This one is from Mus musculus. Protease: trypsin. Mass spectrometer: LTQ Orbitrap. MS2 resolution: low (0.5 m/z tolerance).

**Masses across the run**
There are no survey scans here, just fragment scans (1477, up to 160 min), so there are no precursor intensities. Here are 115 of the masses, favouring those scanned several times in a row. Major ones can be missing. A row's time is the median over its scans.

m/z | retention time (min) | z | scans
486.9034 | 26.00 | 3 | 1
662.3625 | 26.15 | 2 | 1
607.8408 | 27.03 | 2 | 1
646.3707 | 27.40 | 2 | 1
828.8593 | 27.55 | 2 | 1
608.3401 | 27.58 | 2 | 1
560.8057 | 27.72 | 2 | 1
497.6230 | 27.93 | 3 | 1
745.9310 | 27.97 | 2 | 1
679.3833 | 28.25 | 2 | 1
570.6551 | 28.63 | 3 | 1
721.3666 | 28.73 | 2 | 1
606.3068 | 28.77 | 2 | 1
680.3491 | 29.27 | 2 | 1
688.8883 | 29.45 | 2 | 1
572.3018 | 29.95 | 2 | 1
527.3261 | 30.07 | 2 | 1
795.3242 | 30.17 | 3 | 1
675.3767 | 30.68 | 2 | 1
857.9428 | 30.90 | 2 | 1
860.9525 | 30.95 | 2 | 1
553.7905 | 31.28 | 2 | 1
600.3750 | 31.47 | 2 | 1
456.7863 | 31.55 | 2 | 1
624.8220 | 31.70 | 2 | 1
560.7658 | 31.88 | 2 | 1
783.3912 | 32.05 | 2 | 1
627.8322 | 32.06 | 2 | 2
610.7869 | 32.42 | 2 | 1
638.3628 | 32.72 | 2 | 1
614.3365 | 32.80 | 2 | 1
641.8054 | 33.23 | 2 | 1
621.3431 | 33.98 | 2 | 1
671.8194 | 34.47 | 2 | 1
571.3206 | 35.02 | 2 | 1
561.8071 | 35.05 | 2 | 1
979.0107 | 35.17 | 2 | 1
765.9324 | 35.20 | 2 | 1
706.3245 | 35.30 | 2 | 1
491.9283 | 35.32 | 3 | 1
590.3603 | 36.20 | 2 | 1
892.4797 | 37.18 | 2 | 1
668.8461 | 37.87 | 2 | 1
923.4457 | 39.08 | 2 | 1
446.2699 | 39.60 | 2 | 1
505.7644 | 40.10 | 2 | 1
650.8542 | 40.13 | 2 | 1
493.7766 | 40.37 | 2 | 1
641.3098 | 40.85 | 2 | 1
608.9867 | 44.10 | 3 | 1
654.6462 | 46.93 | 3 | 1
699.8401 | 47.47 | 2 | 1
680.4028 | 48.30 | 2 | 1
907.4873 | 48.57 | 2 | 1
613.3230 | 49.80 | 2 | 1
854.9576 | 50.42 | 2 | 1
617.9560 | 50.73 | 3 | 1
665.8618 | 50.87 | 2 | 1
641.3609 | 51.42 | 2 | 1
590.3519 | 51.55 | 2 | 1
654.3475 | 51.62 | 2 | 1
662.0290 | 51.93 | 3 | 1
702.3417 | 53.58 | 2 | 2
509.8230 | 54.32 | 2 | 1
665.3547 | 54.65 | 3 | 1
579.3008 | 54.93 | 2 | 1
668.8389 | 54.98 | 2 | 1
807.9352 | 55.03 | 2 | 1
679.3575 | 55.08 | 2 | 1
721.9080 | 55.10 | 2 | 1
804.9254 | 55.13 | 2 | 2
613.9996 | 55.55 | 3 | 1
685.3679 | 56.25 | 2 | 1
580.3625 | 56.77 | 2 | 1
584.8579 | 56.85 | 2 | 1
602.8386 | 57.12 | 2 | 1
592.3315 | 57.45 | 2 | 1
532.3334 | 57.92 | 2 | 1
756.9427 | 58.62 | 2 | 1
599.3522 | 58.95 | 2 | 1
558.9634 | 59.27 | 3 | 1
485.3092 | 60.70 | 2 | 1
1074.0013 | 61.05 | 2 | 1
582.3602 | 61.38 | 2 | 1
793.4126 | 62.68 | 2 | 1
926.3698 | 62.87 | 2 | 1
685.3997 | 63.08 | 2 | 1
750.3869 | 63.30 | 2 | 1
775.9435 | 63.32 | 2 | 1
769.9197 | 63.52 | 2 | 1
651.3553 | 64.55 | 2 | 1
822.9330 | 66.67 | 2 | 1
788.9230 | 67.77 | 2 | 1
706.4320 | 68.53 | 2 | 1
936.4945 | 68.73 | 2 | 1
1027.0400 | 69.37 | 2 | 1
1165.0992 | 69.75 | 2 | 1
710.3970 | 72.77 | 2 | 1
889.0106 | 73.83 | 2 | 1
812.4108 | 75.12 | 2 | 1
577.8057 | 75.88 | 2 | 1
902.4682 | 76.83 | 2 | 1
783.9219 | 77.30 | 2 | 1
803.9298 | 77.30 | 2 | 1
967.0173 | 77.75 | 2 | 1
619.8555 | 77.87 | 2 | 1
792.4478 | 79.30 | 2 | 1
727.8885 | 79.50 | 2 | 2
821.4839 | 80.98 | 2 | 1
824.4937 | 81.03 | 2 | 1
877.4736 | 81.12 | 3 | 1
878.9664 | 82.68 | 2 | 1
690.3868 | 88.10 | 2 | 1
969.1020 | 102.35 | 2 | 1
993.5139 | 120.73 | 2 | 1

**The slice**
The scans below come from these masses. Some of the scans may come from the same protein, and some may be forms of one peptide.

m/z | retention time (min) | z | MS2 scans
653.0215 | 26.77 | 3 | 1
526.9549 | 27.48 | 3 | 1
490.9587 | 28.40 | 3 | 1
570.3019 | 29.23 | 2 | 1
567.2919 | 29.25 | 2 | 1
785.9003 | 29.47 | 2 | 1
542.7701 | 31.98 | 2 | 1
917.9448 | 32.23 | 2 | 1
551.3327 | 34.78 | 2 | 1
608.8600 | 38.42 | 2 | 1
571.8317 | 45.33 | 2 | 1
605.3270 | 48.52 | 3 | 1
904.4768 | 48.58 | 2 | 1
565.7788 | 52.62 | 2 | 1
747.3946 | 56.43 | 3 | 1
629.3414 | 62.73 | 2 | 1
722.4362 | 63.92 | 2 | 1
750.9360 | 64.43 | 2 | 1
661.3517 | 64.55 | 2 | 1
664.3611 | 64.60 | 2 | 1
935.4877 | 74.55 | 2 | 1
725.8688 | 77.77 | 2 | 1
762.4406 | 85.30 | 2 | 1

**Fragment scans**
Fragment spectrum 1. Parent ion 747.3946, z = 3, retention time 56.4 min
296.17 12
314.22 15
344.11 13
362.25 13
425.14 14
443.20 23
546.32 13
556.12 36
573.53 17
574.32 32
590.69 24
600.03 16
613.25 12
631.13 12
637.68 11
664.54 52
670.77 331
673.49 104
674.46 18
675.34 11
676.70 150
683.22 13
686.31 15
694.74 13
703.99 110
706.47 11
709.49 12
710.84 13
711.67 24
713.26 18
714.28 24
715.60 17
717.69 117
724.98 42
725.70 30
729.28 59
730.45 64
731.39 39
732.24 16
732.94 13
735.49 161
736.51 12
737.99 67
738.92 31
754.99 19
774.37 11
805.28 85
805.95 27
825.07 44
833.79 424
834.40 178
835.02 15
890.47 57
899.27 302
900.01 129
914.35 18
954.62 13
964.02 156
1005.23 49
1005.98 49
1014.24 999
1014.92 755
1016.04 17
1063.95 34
Peak labels: 673.49 = y13(2+); 805.28 = y15(2+); 833.79 = y16(2+); 899.27 = y17(2+); 964.02 = y18(2+); 1014.24 = y19(2+); 676.70 = y19(3+); 1063.95 = y20(2+); 443.20 = b4; 574.32 = b5; 664.54 = y13-H2O(2+); 825.07 = y16-H2O(2+); 890.47 = y17-H2O(2+); 714.28 = b7-H2O; 724.98 = b14-H2O(2+)
Candidates:
1. LVTEMGTYATQSALSSSR(+6)PTK(+6), near certain, 99%
Protein: Coatomer subunit beta (Copb1, Q9JIF7)

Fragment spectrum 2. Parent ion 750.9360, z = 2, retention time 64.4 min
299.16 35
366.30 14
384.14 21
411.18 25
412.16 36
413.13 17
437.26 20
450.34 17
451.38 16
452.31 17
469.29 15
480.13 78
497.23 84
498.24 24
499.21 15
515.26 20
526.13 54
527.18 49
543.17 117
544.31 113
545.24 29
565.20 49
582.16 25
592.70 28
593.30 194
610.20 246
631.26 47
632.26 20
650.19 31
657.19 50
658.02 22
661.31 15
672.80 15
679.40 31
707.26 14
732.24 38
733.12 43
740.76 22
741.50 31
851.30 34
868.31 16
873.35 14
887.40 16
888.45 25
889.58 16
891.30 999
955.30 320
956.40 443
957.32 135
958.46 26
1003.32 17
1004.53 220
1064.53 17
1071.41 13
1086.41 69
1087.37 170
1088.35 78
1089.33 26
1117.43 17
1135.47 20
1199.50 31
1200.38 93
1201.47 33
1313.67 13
Peak labels: 650.19 = y7; 891.30 = y10; 1004.53 = y11; 384.14 = b4; 497.23 = b5; 610.20 = b6; 851.30 = b9; 1064.53 = b12; 480.13 = b5-NH3; 582.16 = a6; 679.40 = a7; 593.30 = y6 or b6-NH3; 498.24 = b5 iso1
Candidates:
1. GVINIIPGSGGVAGQR(+6), near certain, 99%
Protein: Mitochondrial 10-formyltetrahydrofolate dehydrogenase (Aldh1l2, Q8K009)

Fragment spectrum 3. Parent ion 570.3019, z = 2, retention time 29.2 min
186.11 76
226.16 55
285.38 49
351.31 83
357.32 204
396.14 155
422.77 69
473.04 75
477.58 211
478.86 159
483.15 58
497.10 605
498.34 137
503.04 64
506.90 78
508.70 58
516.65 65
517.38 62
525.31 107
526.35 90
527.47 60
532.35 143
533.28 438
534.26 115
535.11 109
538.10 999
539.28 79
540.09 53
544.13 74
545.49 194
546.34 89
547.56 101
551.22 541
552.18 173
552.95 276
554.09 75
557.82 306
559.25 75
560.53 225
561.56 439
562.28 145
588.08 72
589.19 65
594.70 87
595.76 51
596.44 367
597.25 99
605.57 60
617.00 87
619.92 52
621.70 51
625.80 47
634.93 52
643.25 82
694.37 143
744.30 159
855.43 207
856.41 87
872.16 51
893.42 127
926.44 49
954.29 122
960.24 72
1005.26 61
Peak labels: 396.14 = y4; 497.10 = y5; 596.44 = y6; 855.43 = y8; 954.29 = y9; 186.11 = b2; 544.13 = b5; 643.25 = b6; 744.30 = b7; 561.56 = precursor-H2O(2+); 597.25 = y6 iso1; 856.41 = y8 iso1
Candidates:
1. GQVC(cam)VVTGASR(+6), near certain, 99%
Protein: Dehydrogenase/reductase SDR family member 1 (Dhrs1, Q99L04)

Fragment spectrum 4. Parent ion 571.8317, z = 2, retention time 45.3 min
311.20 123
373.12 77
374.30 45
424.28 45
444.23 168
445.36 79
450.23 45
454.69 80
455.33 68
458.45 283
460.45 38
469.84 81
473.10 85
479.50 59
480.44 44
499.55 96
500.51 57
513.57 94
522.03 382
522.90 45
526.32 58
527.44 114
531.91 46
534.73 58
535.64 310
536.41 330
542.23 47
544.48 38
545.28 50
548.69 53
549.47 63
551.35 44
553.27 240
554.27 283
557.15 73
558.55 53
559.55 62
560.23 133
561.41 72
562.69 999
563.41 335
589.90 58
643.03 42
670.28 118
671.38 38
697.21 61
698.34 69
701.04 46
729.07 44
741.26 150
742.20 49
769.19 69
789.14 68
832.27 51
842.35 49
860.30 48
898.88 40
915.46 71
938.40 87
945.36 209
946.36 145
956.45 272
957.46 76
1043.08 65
Peak labels: 311.20 = y3; 424.28 = y4; 670.28 = y6; 741.26 = y7; 842.35 = y8; 956.45 = y10; 522.03 = y11(2+); 473.10 = b6; 832.27 = b9; 553.27 = y5-H2O; 938.40 = y10-H2O; 469.84 = y10-H2O(2+); 915.46 = b10-H2O; 554.27 = b7-H2O or y5-NH3; 562.69 = precursor-H2O(2+); 671.38 = y6 iso1; 742.20 = y7 iso1; 957.46 = y10 iso1
Candidates:
1. VSGGTAVFITGK(+6), near certain, 99%
Protein: von Willebrand factor A domain-containing protein 5A (Vwa5a, Q99KC8)

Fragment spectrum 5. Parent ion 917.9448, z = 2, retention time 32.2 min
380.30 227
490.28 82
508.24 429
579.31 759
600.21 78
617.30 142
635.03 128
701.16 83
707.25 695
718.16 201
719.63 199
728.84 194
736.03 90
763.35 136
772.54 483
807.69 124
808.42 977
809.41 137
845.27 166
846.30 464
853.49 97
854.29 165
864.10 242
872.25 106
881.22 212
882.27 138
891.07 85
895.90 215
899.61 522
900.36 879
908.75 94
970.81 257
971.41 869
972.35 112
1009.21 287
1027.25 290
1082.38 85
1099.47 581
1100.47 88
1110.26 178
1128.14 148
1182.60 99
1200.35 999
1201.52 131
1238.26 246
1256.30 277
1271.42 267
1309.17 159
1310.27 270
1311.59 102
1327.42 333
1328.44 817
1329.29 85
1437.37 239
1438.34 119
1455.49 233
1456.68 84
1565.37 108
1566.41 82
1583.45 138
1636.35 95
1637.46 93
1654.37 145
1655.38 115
Peak labels: 380.30 = y3; 508.24 = y4; 579.31 = y5; 707.25 = y6; 808.42 = y7; 971.41 = y8; 1099.47 = y9; 1200.35 = y10; 1271.42 = y11; 1328.44 = y12; 728.84 = y13(2+); 772.54 = y14(2+); 635.03 = b7; 736.03 = b8; 864.10 = b9; 1027.25 = b10; 1256.30 = b12; 1327.42 = b13; 1455.49 = b14; 1583.45 = b15; 1082.38 = y9-NH3; 1311.59 = y12-NH3; 617.30 = b7-H2O; 718.16 = b8-H2O; 846.30 = b9-H2O; 1009.21 = b10-H2O; 1110.26 = b11-H2O; 1238.26 = b12-H2O; 1437.37 = b14-H2O; 490.28 = y4-H2O or b5-NH3; 908.75 = precursor-H2O(2+); 809.41 = y7 iso1; 972.35 = y8 iso1; 1100.47 = y9 iso1; 1201.52 = y10 iso1; 1329.29 = y12 iso1; 1438.34 = b14-H2O iso1
Candidates:
1. AGYSQGATQYTQAQQAR(+6), near certain, 99%
Protein: Zinc finger RNA-binding protein (Zfr, O88532)

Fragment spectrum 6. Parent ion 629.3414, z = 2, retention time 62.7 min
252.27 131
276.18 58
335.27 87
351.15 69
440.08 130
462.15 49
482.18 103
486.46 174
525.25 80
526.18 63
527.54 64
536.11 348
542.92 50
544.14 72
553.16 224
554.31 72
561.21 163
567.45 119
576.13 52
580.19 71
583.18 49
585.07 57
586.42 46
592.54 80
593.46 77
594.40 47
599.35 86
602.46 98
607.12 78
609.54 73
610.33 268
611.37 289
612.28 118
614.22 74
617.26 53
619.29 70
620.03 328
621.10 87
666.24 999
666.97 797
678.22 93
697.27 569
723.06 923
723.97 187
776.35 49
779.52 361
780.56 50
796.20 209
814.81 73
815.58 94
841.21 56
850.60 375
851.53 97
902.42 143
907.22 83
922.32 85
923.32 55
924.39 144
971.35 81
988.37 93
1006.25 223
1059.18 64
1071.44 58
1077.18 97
Peak labels: 351.15 = y3; 482.18 = y4; 610.33 = y5; 697.27 = y6; 924.39 = y8; 1071.44 = y9; 536.11 = y9(2+); 462.15 = b4; 561.21 = b5; 776.35 = b7; 907.22 = b8; 544.14 = b5-NH3; 988.37 = b9-H2O; 620.03 = precursor-H2O(2+)
Candidates:
1. SVFQVSQMVAR(+6), near certain, 99%
Protein: Carbonyl reductase [NADPH] 2 (Cbr2, P08074)

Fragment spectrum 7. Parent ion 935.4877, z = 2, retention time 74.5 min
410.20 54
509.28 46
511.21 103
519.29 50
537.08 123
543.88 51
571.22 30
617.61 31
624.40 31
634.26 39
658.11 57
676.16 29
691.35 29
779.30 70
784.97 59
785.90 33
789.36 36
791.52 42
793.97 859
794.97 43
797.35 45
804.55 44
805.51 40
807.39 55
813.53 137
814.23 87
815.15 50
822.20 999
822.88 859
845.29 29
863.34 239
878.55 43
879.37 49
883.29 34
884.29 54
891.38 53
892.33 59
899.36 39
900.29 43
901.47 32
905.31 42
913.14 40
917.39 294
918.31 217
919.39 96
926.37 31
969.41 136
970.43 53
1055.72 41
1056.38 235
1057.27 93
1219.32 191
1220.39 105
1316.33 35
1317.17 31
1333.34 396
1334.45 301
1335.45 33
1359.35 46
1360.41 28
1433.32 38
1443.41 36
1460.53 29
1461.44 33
Peak labels: 511.21 = y4; 624.40 = y5; 969.41 = y8; 1056.38 = y9; 1219.32 = y10; 1333.34 = y11; 793.97 = y14(2+); 822.20 = y15(2+); 537.08 = b6; 814.23 = b8; 1359.35 = b13; 1460.53 = b14; 813.53 = y15-H2O(2+); 519.29 = b6-H2O; 634.26 = b7-NH3; 797.35 = b8-NH3; 883.29 = b9-H2O; 884.29 = b9-NH3; 1443.41 = b14-NH3; 509.28 = a6; 926.37 = precursor-H2O(2+); 815.15 = b8 iso1; 970.43 = y8 iso1; 1057.27 = y9 iso1; 1220.39 = y10 iso1; 1334.45 = y11 iso1; 1360.41 = b13 iso1
Candidates:
1. LLGPGVNYSGC(cam)QITWAK(+6), near certain, 99%
Protein: Signal transducer and activator of transcription 3 (Stat3, P42227)

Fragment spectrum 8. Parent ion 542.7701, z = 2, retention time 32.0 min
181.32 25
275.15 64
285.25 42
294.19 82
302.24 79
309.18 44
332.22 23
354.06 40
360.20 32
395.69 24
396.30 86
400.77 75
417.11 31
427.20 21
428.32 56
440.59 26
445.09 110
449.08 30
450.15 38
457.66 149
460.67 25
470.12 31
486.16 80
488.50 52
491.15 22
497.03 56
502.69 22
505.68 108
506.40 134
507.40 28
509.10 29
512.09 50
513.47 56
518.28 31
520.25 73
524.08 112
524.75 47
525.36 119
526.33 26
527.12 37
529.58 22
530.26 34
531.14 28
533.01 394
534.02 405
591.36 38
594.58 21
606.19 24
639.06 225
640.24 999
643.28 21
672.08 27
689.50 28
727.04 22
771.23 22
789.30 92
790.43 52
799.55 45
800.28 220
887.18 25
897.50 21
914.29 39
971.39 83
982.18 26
Peak labels: 309.18 = y2; 396.30 = y3; 640.24 = y5; 800.28 = y6; 914.29 = y7; 457.66 = y7(2+); 971.39 = y8; 486.16 = y8(2+); 445.09 = b4; 524.08 = b5-H2O; 417.11 = a4; 534.02 = precursor-H2O(2+)
Candidates:
1. IGNC(cam)PFSQR(+6), near certain, 99%
Protein: Chloride intracellular channel protein 1 (Clic1, Q9Z1Q5) (or a close relative)

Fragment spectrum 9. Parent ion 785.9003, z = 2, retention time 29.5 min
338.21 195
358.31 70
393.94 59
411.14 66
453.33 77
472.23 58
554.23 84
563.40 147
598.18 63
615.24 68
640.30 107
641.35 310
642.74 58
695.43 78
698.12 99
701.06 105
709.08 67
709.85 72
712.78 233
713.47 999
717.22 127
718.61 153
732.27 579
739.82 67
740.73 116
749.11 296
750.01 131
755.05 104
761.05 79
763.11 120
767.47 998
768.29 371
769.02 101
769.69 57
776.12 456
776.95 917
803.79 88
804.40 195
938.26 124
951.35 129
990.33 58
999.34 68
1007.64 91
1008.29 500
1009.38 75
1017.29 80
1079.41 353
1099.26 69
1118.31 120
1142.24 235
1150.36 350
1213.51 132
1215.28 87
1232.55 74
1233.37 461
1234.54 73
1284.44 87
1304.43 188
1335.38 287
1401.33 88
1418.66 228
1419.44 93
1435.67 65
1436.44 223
Peak labels: 338.21 = y3; 453.33 = y4; 554.23 = y5; 717.22 = y6; 804.40 = y7; 951.35 = y8; 1008.29 = y9; 1079.41 = y10; 1150.36 = y11; 1335.38 = y13; 1436.44 = y14; 718.61 = y14(2+); 563.40 = b6; 767.47 = b8; 1017.29 = b10; 1118.31 = b11; 1233.37 = b12; 1304.43 = b13; 1418.66 = b14; 990.33 = y9-H2O; 999.34 = b10-H2O; 776.95 = precursor-H2O(2+); 768.29 = b8 iso1; 1009.38 = y9 iso1; 1234.54 = b12 iso1
Candidates:
1. K(+6)TGQAAGFSYTDANK(+6), near certain, 99%
Protein: Cytochrome c, somatic (Cycs, P62897)

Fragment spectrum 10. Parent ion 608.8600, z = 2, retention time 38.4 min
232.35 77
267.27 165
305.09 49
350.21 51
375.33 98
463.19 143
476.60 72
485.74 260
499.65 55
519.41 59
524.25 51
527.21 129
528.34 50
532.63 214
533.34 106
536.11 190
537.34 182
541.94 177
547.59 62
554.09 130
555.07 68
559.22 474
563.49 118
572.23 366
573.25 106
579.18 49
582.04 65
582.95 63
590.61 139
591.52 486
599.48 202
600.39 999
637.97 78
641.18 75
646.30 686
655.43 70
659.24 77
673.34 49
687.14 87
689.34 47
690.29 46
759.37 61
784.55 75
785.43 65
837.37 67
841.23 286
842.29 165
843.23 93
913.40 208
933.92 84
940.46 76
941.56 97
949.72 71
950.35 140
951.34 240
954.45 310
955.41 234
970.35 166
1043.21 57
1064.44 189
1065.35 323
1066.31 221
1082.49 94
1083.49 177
Peak labels: 267.27 = y2; 527.21 = y4; 655.43 = y5; 954.45 = y8; 1082.49 = y9; 541.94 = y9(2+); 837.37 = b7; 950.35 = b8; 1064.44 = b9; 673.34 = b6-NH3; 528.34 = y4 iso1; 955.41 = y8 iso1
Candidates:
1. K(+6)QGLEQFINK(+6), near certain, 99%
Protein: Sorting nexin-3 (Snx3, O70492)

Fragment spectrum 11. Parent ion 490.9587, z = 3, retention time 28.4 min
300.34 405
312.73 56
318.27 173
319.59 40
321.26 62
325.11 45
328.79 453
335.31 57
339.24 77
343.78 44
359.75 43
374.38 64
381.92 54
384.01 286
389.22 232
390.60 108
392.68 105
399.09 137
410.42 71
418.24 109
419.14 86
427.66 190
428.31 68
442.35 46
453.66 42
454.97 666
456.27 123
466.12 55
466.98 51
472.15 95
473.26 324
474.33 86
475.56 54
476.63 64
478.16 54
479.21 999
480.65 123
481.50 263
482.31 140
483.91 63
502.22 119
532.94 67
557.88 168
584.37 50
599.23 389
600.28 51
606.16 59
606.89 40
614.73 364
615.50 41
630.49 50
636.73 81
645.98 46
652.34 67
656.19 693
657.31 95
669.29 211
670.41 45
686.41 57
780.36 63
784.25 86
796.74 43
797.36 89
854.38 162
Peak labels: 318.27 = y2; 389.22 = y3; 502.22 = y4; 599.23 = y5; 300.34 = y5(2+); 656.19 = y6; 328.79 = y6(2+); 784.25 = y7; 392.68 = y7(2+); 557.88 = y10(2+); 614.73 = y11(2+); 645.98 = b12(2+); 473.26 = b4-H2O; 669.29 = b6-H2O; 797.36 = b7-H2O; 854.38 = b8-H2O; 427.66 = b8-H2O(2+); 474.33 = b4-H2O iso1; 600.28 = y5 iso1; 657.31 = y6 iso1; 670.41 = b6-H2O iso1
Candidates:
1. ELNK(+6)PVQGPLAHR(+6), near certain, 99%
Protein: von Willebrand factor A domain-containing protein 5A (Vwa5a, Q99KC8)

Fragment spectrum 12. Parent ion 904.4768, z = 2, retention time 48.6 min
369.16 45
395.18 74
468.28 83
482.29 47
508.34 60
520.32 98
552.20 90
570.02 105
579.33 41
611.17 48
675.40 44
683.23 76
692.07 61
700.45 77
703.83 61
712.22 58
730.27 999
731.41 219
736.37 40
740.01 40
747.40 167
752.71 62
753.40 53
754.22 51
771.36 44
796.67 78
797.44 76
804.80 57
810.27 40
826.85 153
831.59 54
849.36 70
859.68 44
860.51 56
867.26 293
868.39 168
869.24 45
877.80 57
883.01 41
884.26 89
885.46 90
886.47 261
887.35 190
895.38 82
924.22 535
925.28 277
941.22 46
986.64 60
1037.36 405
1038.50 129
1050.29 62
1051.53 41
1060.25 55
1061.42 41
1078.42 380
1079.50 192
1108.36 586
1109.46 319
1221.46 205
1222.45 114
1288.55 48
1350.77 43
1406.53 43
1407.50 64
Peak labels: 520.32 = y6; 730.27 = y8; 867.26 = y9; 924.22 = y10; 1037.36 = y11; 1108.36 = y12; 1221.46 = y13; 611.17 = y13(2+); 675.40 = y15(2+); 1406.53 = y16; 703.83 = y16(2+); 747.40 = y17(2+); 771.36 = b9; 884.26 = b10; 941.22 = b11; 1078.42 = b12; 1288.55 = b14; 712.22 = y8-H2O; 849.36 = y9-H2O; 570.02 = b7-NH3; 683.23 = b8-NH3; 753.40 = b9-H2O; 1060.25 = b12-H2O; 895.38 = precursor-H2O(2+); 731.41 = y8 iso1; 868.39 = y9 iso1; 925.28 = y10 iso1; 1038.50 = y11 iso1; 1079.50 = b12 iso1; 1109.46 = y12 iso1; 1222.45 = y13 iso1
Candidates:
1. TNVSGGAIALGHPLGGSGSR, near certain, 99%
Protein: 3-ketoacyl-CoA thiolase, mitochondrial (Acaa2, Q8BWT1)

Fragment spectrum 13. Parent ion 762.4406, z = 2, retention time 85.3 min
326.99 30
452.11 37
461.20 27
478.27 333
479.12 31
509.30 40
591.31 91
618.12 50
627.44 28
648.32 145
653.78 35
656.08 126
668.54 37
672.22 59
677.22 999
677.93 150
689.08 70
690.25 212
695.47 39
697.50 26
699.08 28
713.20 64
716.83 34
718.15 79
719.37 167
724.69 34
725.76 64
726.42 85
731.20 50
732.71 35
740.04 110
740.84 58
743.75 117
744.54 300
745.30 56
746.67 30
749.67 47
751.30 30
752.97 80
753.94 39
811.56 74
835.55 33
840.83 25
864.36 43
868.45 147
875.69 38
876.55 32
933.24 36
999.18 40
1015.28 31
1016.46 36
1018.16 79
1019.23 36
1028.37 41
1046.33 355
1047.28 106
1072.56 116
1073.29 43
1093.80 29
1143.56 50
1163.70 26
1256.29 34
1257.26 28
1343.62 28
Peak labels: 478.27 = y4; 591.31 = y5; 648.32 = y6; 868.45 = y8; 1072.56 = y10; 677.22 = y13(2+); 452.11 = b5; 509.30 = b6; 713.20 = b8; 1046.33 = b11; 1343.62 = b14; 461.20 = y4-NH3; 479.12 = y4 iso1; 1047.28 = b11 iso1
Candidates:
1. AVPLAGFGYGLPISR(+6), near certain, 99%
Protein: [Pyruvate dehydrogenase (acetyl-transferring)] kinase isozyme 1, mitochondrial (Pdk1, Q8BFP9)

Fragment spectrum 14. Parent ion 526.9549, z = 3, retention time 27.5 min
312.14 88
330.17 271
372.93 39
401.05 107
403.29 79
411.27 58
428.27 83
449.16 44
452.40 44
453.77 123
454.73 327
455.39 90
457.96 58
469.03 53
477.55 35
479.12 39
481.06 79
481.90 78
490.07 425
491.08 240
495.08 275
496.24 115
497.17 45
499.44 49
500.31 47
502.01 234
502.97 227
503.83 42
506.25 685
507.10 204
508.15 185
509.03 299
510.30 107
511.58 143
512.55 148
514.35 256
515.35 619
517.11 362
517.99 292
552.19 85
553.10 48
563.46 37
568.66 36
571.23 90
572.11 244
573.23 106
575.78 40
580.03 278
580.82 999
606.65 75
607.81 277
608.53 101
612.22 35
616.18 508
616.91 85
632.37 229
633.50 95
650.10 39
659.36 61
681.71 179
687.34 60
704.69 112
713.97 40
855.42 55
Peak labels: 403.29 = y3; 687.34 = y6; 855.42 = y8; 428.27 = y8(2+); 552.19 = y10(2+); 580.82 = y11(2+); 616.18 = y12(2+); 713.97 = b14(2+); 330.17 = b3-H2O; 401.05 = b4-H2O
Candidates:
1. ESMAGNK(+6)PANAVLHK(+6), near certain, 99%
Protein: Chromodomain-helicase-DNA-binding protein 4 (Chd4, Q6PDQ2)

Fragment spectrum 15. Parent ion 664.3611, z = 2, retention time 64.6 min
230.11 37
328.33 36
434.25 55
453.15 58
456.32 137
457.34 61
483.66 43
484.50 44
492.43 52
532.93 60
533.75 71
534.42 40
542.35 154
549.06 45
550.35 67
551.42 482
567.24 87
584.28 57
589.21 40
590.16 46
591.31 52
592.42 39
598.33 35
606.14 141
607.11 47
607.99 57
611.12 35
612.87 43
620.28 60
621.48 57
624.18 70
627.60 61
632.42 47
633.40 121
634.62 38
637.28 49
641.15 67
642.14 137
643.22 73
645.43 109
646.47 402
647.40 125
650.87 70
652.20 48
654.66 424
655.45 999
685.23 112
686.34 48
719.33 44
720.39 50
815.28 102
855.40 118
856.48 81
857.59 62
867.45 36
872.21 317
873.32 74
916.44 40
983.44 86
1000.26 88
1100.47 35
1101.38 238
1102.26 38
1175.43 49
Peak labels: 453.15 = y3; 567.24 = y4; 815.28 = y6; 872.21 = y7; 1000.26 = y8; 1101.38 = y9; 551.42 = y9(2+); 456.32 = b4; 1175.43 = b10; 855.40 = y7-NH3; 983.44 = y8-NH3; 542.35 = y9-H2O(2+); 642.14 = b6-H2O; 655.45 = precursor-H2O(2+); 856.48 = y7-NH3 iso1; 873.32 = y7 iso1; 1102.26 = y9 iso1
Candidates:
1. LLTQGFTNWNK(+6), near certain, 99%
Protein: SWI/SNF-related matrix-associated actin-dependent regulator of chromatin subfamily A member 5 (Smarca5, Q91ZW3)

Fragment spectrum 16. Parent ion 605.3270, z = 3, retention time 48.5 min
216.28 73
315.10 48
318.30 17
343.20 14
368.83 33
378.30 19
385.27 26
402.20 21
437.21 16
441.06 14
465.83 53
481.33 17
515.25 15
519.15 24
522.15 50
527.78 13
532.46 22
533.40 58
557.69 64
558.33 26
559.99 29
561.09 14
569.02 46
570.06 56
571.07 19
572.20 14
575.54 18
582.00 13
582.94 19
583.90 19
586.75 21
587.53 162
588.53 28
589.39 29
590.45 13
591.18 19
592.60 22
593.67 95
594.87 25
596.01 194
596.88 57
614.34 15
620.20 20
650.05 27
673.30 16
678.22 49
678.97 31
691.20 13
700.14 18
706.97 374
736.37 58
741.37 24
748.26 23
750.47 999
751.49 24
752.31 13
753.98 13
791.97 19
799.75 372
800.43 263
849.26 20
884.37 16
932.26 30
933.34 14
Against scan 12, the neutral mass is about 6.02 Da heavier. Shifted by that mass, divided by the ion's charge: scan 12's y8 to 736.37, y16(2+) to 706.97, y17(2+) to 750.47.
Peak labels: 736.37 = y8; 368.83 = y8(2+); 650.05 = y14(2+); 706.97 = y16(2+); 750.47 = y17(2+); 799.75 = y18(2+); 216.28 = b2; 315.10 = b3; 402.20 = b4; 587.53 = b7; 385.27 = b4-NH3
Candidates:
1. TNVSGGAIALGHPLGGSGSR(+6), near certain, 99%
Protein: 3-ketoacyl-CoA thiolase, mitochondrial (Acaa2, Q8BWT1)

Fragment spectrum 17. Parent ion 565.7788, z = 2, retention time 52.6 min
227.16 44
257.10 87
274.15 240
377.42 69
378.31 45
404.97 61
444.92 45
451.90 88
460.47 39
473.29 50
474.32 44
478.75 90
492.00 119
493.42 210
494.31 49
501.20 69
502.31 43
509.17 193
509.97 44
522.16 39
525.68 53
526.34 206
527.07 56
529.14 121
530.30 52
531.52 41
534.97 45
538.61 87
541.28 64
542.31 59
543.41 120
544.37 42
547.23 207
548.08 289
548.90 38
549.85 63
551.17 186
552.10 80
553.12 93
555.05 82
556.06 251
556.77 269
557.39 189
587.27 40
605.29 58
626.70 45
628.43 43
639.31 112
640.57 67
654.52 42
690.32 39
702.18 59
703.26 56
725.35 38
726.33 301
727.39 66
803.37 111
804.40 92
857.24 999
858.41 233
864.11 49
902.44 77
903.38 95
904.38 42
Peak labels: 526.34 = y4; 639.31 = y5; 726.33 = y6; 857.24 = y7; 274.15 = b2; 404.97 = b3; 492.00 = b4; 605.29 = b5; 587.27 = b5-H2O; 509.17 = y8(2+) or y4-NH3; 556.77 = precursor-H2O(2+); 727.39 = y6 iso1; 858.41 = y7 iso1
Candidates:
1. LC(cam)MSLMQNK(+6), near certain, 99%
Protein: 26S proteasome non-ATPase regulatory subunit 1 (Psmd1, Q3TXS7)

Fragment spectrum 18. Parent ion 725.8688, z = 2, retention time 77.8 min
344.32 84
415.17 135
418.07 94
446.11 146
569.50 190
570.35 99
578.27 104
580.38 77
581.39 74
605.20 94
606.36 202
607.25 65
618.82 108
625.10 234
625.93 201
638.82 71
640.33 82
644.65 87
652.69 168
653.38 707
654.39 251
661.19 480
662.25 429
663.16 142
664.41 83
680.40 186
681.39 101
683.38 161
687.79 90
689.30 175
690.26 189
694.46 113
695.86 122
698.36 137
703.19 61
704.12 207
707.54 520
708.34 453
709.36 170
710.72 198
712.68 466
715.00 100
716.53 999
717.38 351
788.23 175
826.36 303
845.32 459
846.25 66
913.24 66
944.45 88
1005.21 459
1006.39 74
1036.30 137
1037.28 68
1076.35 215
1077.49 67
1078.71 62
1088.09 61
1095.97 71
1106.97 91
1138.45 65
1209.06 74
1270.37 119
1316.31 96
Peak labels: 415.17 = y3; 578.27 = y4; 788.23 = y6; 845.32 = y7; 1005.21 = y8; 1076.35 = y9; 446.11 = b5; 1036.30 = b10; 1270.37 = b12; 418.07 = a5; 716.53 = precursor-H2O(2+); 846.25 = y7 iso1; 1006.39 = y8 iso1; 1037.28 = b10 iso1; 1077.49 = y9 iso1
Candidates:
1. GGFLAC(cam)GPLYAYR(+6), near certain, 99%
Protein: Integrin alpha-1 (Itga1, Q3V3R4)

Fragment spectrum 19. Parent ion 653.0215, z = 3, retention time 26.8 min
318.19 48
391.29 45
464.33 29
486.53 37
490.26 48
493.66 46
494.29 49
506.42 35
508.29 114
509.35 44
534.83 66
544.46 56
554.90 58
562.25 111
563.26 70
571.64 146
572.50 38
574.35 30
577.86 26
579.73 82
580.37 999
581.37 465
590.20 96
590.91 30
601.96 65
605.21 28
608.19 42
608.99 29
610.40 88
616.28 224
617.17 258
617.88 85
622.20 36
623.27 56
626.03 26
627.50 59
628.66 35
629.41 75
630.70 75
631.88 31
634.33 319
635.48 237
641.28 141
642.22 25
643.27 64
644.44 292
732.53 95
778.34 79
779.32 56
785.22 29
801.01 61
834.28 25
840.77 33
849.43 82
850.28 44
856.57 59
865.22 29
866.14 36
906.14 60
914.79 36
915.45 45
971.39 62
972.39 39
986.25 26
Peak labels: 778.34 = y7; 849.43 = y8; 562.25 = y10(2+); 732.53 = y14(2+); 801.01 = y15(2+); 494.29 = b4; 622.20 = b6; 971.39 = b9; 590.20 = b11(2+); 850.28 = y8 iso1; 972.39 = b9 iso1
Candidates:
1. KVEHGALVHHAGTVTC(cam)LK, near certain, 99%
Protein: p21-activated protein kinase-interacting protein 1 (Pak1ip1, Q9DCE5)

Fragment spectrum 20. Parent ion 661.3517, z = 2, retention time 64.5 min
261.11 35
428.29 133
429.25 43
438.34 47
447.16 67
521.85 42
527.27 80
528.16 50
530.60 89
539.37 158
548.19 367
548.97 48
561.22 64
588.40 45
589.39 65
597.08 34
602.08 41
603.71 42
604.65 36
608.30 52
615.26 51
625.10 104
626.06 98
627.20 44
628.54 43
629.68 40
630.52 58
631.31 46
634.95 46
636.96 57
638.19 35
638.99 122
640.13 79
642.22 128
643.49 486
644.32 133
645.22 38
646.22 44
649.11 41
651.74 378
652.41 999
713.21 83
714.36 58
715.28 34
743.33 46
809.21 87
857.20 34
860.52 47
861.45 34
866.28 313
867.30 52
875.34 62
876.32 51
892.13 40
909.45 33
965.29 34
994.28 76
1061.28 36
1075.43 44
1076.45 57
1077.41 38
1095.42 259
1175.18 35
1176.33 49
Compared with scan 15, the neutral mass is about 6.02 Da lighter. Moved by the same mass: that scan's y3 to 447.16, y4 to 561.22, y6 to 809.21, y7 to 866.28, y8 to 994.28.
Peak labels: 261.11 = y2; 447.16 = y3; 561.22 = y4; 809.21 = y6; 866.28 = y7; 994.28 = y8; 1095.42 = y9; 548.19 = y9(2+); 875.34 = b8; 539.37 = y9-H2O(2+); 642.22 = b6-H2O; 743.33 = b7-H2O; 428.29 = a4; 652.41 = precursor-H2O(2+); 867.30 = y7 iso1
Candidates:
1. LLTQGFTNWNK, near certain, 99%
Protein: SWI/SNF-related matrix-associated actin-dependent regulator of chromatin subfamily A member 5 (Smarca5, Q91ZW3)

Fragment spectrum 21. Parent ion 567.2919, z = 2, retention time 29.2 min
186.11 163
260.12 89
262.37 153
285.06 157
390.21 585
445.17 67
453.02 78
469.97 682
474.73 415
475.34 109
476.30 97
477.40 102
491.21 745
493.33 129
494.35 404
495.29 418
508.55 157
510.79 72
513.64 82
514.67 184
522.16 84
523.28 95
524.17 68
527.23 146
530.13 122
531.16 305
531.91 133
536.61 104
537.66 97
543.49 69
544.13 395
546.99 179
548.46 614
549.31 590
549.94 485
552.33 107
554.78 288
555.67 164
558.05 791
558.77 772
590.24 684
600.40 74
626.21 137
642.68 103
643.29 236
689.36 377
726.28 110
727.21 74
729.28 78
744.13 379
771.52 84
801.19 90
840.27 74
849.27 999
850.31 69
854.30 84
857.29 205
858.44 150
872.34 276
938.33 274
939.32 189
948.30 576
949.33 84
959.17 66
Relative to scan 3, this peptide measures about 6.02 Da lighter. The peaks in common include scan 3's b2, b5 and b6. Shifted by that mass: scan 3's y4 to 390.21, y5 to 491.21, y6 to 590.24, y8 to 849.27, y9 to 948.30.
Peak labels: 390.21 = y4; 491.21 = y5; 590.24 = y6; 689.36 = y7; 849.27 = y8; 948.30 = y9; 474.73 = y9(2+); 186.11 = b2; 285.06 = b3; 445.17 = b4; 544.13 = b5; 643.29 = b6; 801.19 = b8; 872.34 = b9; 527.23 = b5-NH3; 626.21 = b6-NH3; 726.28 = b7-H2O; 854.30 = b9-H2O; 558.05 = precursor-H2O(2+); 850.31 = y8 iso1; 949.33 = y9 iso1
Candidates:
1. GQVC(cam)VVTGASR, near certain, 99%
Protein: Dehydrogenase/reductase SDR family member 1 (Dhrs1, Q99L04)

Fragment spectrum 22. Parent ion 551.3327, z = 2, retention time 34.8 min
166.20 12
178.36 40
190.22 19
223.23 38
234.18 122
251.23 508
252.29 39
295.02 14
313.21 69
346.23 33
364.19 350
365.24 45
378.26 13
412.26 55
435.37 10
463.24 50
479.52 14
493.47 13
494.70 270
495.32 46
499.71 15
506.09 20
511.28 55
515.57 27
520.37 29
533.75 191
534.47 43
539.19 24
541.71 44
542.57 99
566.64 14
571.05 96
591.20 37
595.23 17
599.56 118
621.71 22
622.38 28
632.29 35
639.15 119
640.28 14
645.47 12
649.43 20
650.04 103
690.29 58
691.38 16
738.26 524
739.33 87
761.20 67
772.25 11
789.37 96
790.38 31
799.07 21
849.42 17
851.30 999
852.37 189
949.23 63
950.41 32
Peak labels: 313.21 = y2; 412.26 = y3; 511.28 = y4; 639.15 = y5; 738.26 = y6; 851.30 = y7; 494.70 = y8(2+); 251.23 = b2; 364.19 = b3; 463.24 = b4; 591.20 = b5; 690.29 = b6; 789.37 = b7; 622.38 = y5-NH3; 346.23 = b3-H2O; 542.57 = precursor-H2O(2+); 365.24 = b3 iso1; 640.28 = y5 iso1; 691.38 = b6 iso1; 739.33 = y6 iso1; 790.38 = b7 iso1; 852.37 = y7 iso1
Candidates:
1. LHIVQVVC(cam)K(+6), near certain, 99%
Protein: Chloride intracellular channel protein 1 (Clic1, Q9Z1Q5)

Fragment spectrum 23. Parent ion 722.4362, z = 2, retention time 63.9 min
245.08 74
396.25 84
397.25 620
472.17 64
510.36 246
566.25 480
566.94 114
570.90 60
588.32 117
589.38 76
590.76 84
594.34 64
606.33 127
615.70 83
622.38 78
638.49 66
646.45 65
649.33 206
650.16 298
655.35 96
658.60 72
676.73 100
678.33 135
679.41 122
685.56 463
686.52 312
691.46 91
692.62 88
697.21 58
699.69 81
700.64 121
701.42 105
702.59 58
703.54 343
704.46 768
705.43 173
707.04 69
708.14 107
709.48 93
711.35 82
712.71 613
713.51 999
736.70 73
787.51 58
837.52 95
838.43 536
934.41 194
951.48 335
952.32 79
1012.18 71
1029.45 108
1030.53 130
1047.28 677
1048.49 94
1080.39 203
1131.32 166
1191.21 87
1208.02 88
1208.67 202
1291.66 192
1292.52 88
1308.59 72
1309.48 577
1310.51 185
Peak labels: 397.25 = y3; 510.36 = y4; 638.49 = y5; 838.43 = y7; 951.48 = y8; 1080.39 = y9; 1208.67 = y10; 1309.48 = y11; 655.35 = y11(2+); 606.33 = b5; 934.41 = b8; 1291.66 = b11; 588.32 = b5-H2O; 1029.45 = b9-H2O; 1030.53 = b9-NH3; 713.51 = precursor-H2O(2+); 952.32 = y8 iso1; 1292.52 = b11 iso1; 1310.51 = y11 iso1
Candidates:
1. K(+6)TQEILSQLPFK(+6), near certain, 99%
Protein: Glutaredoxin-1 (Glrx, Q9QUH0)

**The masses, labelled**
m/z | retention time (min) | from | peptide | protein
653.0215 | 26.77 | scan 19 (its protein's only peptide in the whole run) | KVEHGALVHHAGTVTC(cam)LK | Pak1ip1 (rests on one peptide)
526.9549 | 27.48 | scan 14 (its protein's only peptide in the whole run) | ESMAGNK(+6)PANAVLHK(+6) | Chd4 (rests on one peptide)
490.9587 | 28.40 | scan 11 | ELNK(+6)PVQGPLAHR(+6) | Vwa5a
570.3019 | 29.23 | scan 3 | GQVC(cam)VVTGASR(+6) | Dhrs1
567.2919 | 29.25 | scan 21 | GQVC(cam)VVTGASR | Dhrs1
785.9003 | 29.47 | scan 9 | K(+6)TGQAAGFSYTDANK(+6) | Cycs
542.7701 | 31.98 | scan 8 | IGNC(cam)PFSQR(+6) | Clic1 (or a close relative)
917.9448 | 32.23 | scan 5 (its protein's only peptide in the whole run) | AGYSQGATQYTQAQQAR(+6) | Zfr (rests on one peptide)
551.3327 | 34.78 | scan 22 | LHIVQVVC(cam)K(+6) | Clic1
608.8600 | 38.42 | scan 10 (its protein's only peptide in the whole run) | K(+6)QGLEQFINK(+6) | Snx3 (rests on one peptide)
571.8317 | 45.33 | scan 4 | VSGGTAVFITGK(+6) | Vwa5a
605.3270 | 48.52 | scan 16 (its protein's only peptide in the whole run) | TNVSGGAIALGHPLGGSGSR(+6) | Acaa2 (rests on one peptide)
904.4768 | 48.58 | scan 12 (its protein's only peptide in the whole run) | TNVSGGAIALGHPLGGSGSR | Acaa2 (rests on one peptide)
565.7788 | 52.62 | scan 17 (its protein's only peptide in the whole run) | LC(cam)MSLMQNK(+6) | Psmd1 (rests on one peptide)
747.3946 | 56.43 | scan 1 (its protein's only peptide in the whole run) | LVTEMGTYATQSALSSSR(+6)PTK(+6) | Copb1 (rests on one peptide)
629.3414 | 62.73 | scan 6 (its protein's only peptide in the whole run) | SVFQVSQMVAR(+6) | Cbr2 (rests on one peptide)
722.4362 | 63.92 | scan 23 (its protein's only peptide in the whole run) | K(+6)TQEILSQLPFK(+6) | Glrx (rests on one peptide)
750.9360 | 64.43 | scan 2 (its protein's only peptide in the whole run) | GVINIIPGSGGVAGQR(+6) | Aldh1l2 (rests on one peptide)
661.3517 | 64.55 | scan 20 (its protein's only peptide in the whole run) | LLTQGFTNWNK | Smarca5 (rests on one peptide)
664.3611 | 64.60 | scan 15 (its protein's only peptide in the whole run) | LLTQGFTNWNK(+6) | Smarca5 (rests on one peptide)
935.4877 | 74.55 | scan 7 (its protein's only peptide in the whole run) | LLGPGVNYSGC(cam)QITWAK(+6) | Stat3 (rests on one peptide)
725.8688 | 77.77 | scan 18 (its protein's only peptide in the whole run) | GGFLAC(cam)GPLYAYR(+6) | Itga1 (rests on one peptide)
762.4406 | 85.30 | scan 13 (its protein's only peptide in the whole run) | AVPLAGFGYGLPISR(+6) | Pdk1 (rests on one peptide)

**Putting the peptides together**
- Scans 4 and 11: 2 peptides of von Willebrand factor A domain-containing protein 5A (Vwa5a, Q99KC8). These scans cover residues 436-447 and 594-606 of its 793 residues.
- Scans 8 and 22: 2 peptides of Chloride intracellular channel protein 1 (Clic1, Q9Z1Q5). These scans cover residues 21-29 and 184-192 of its 241 residues. 1 of the peptides could also come from a close relative.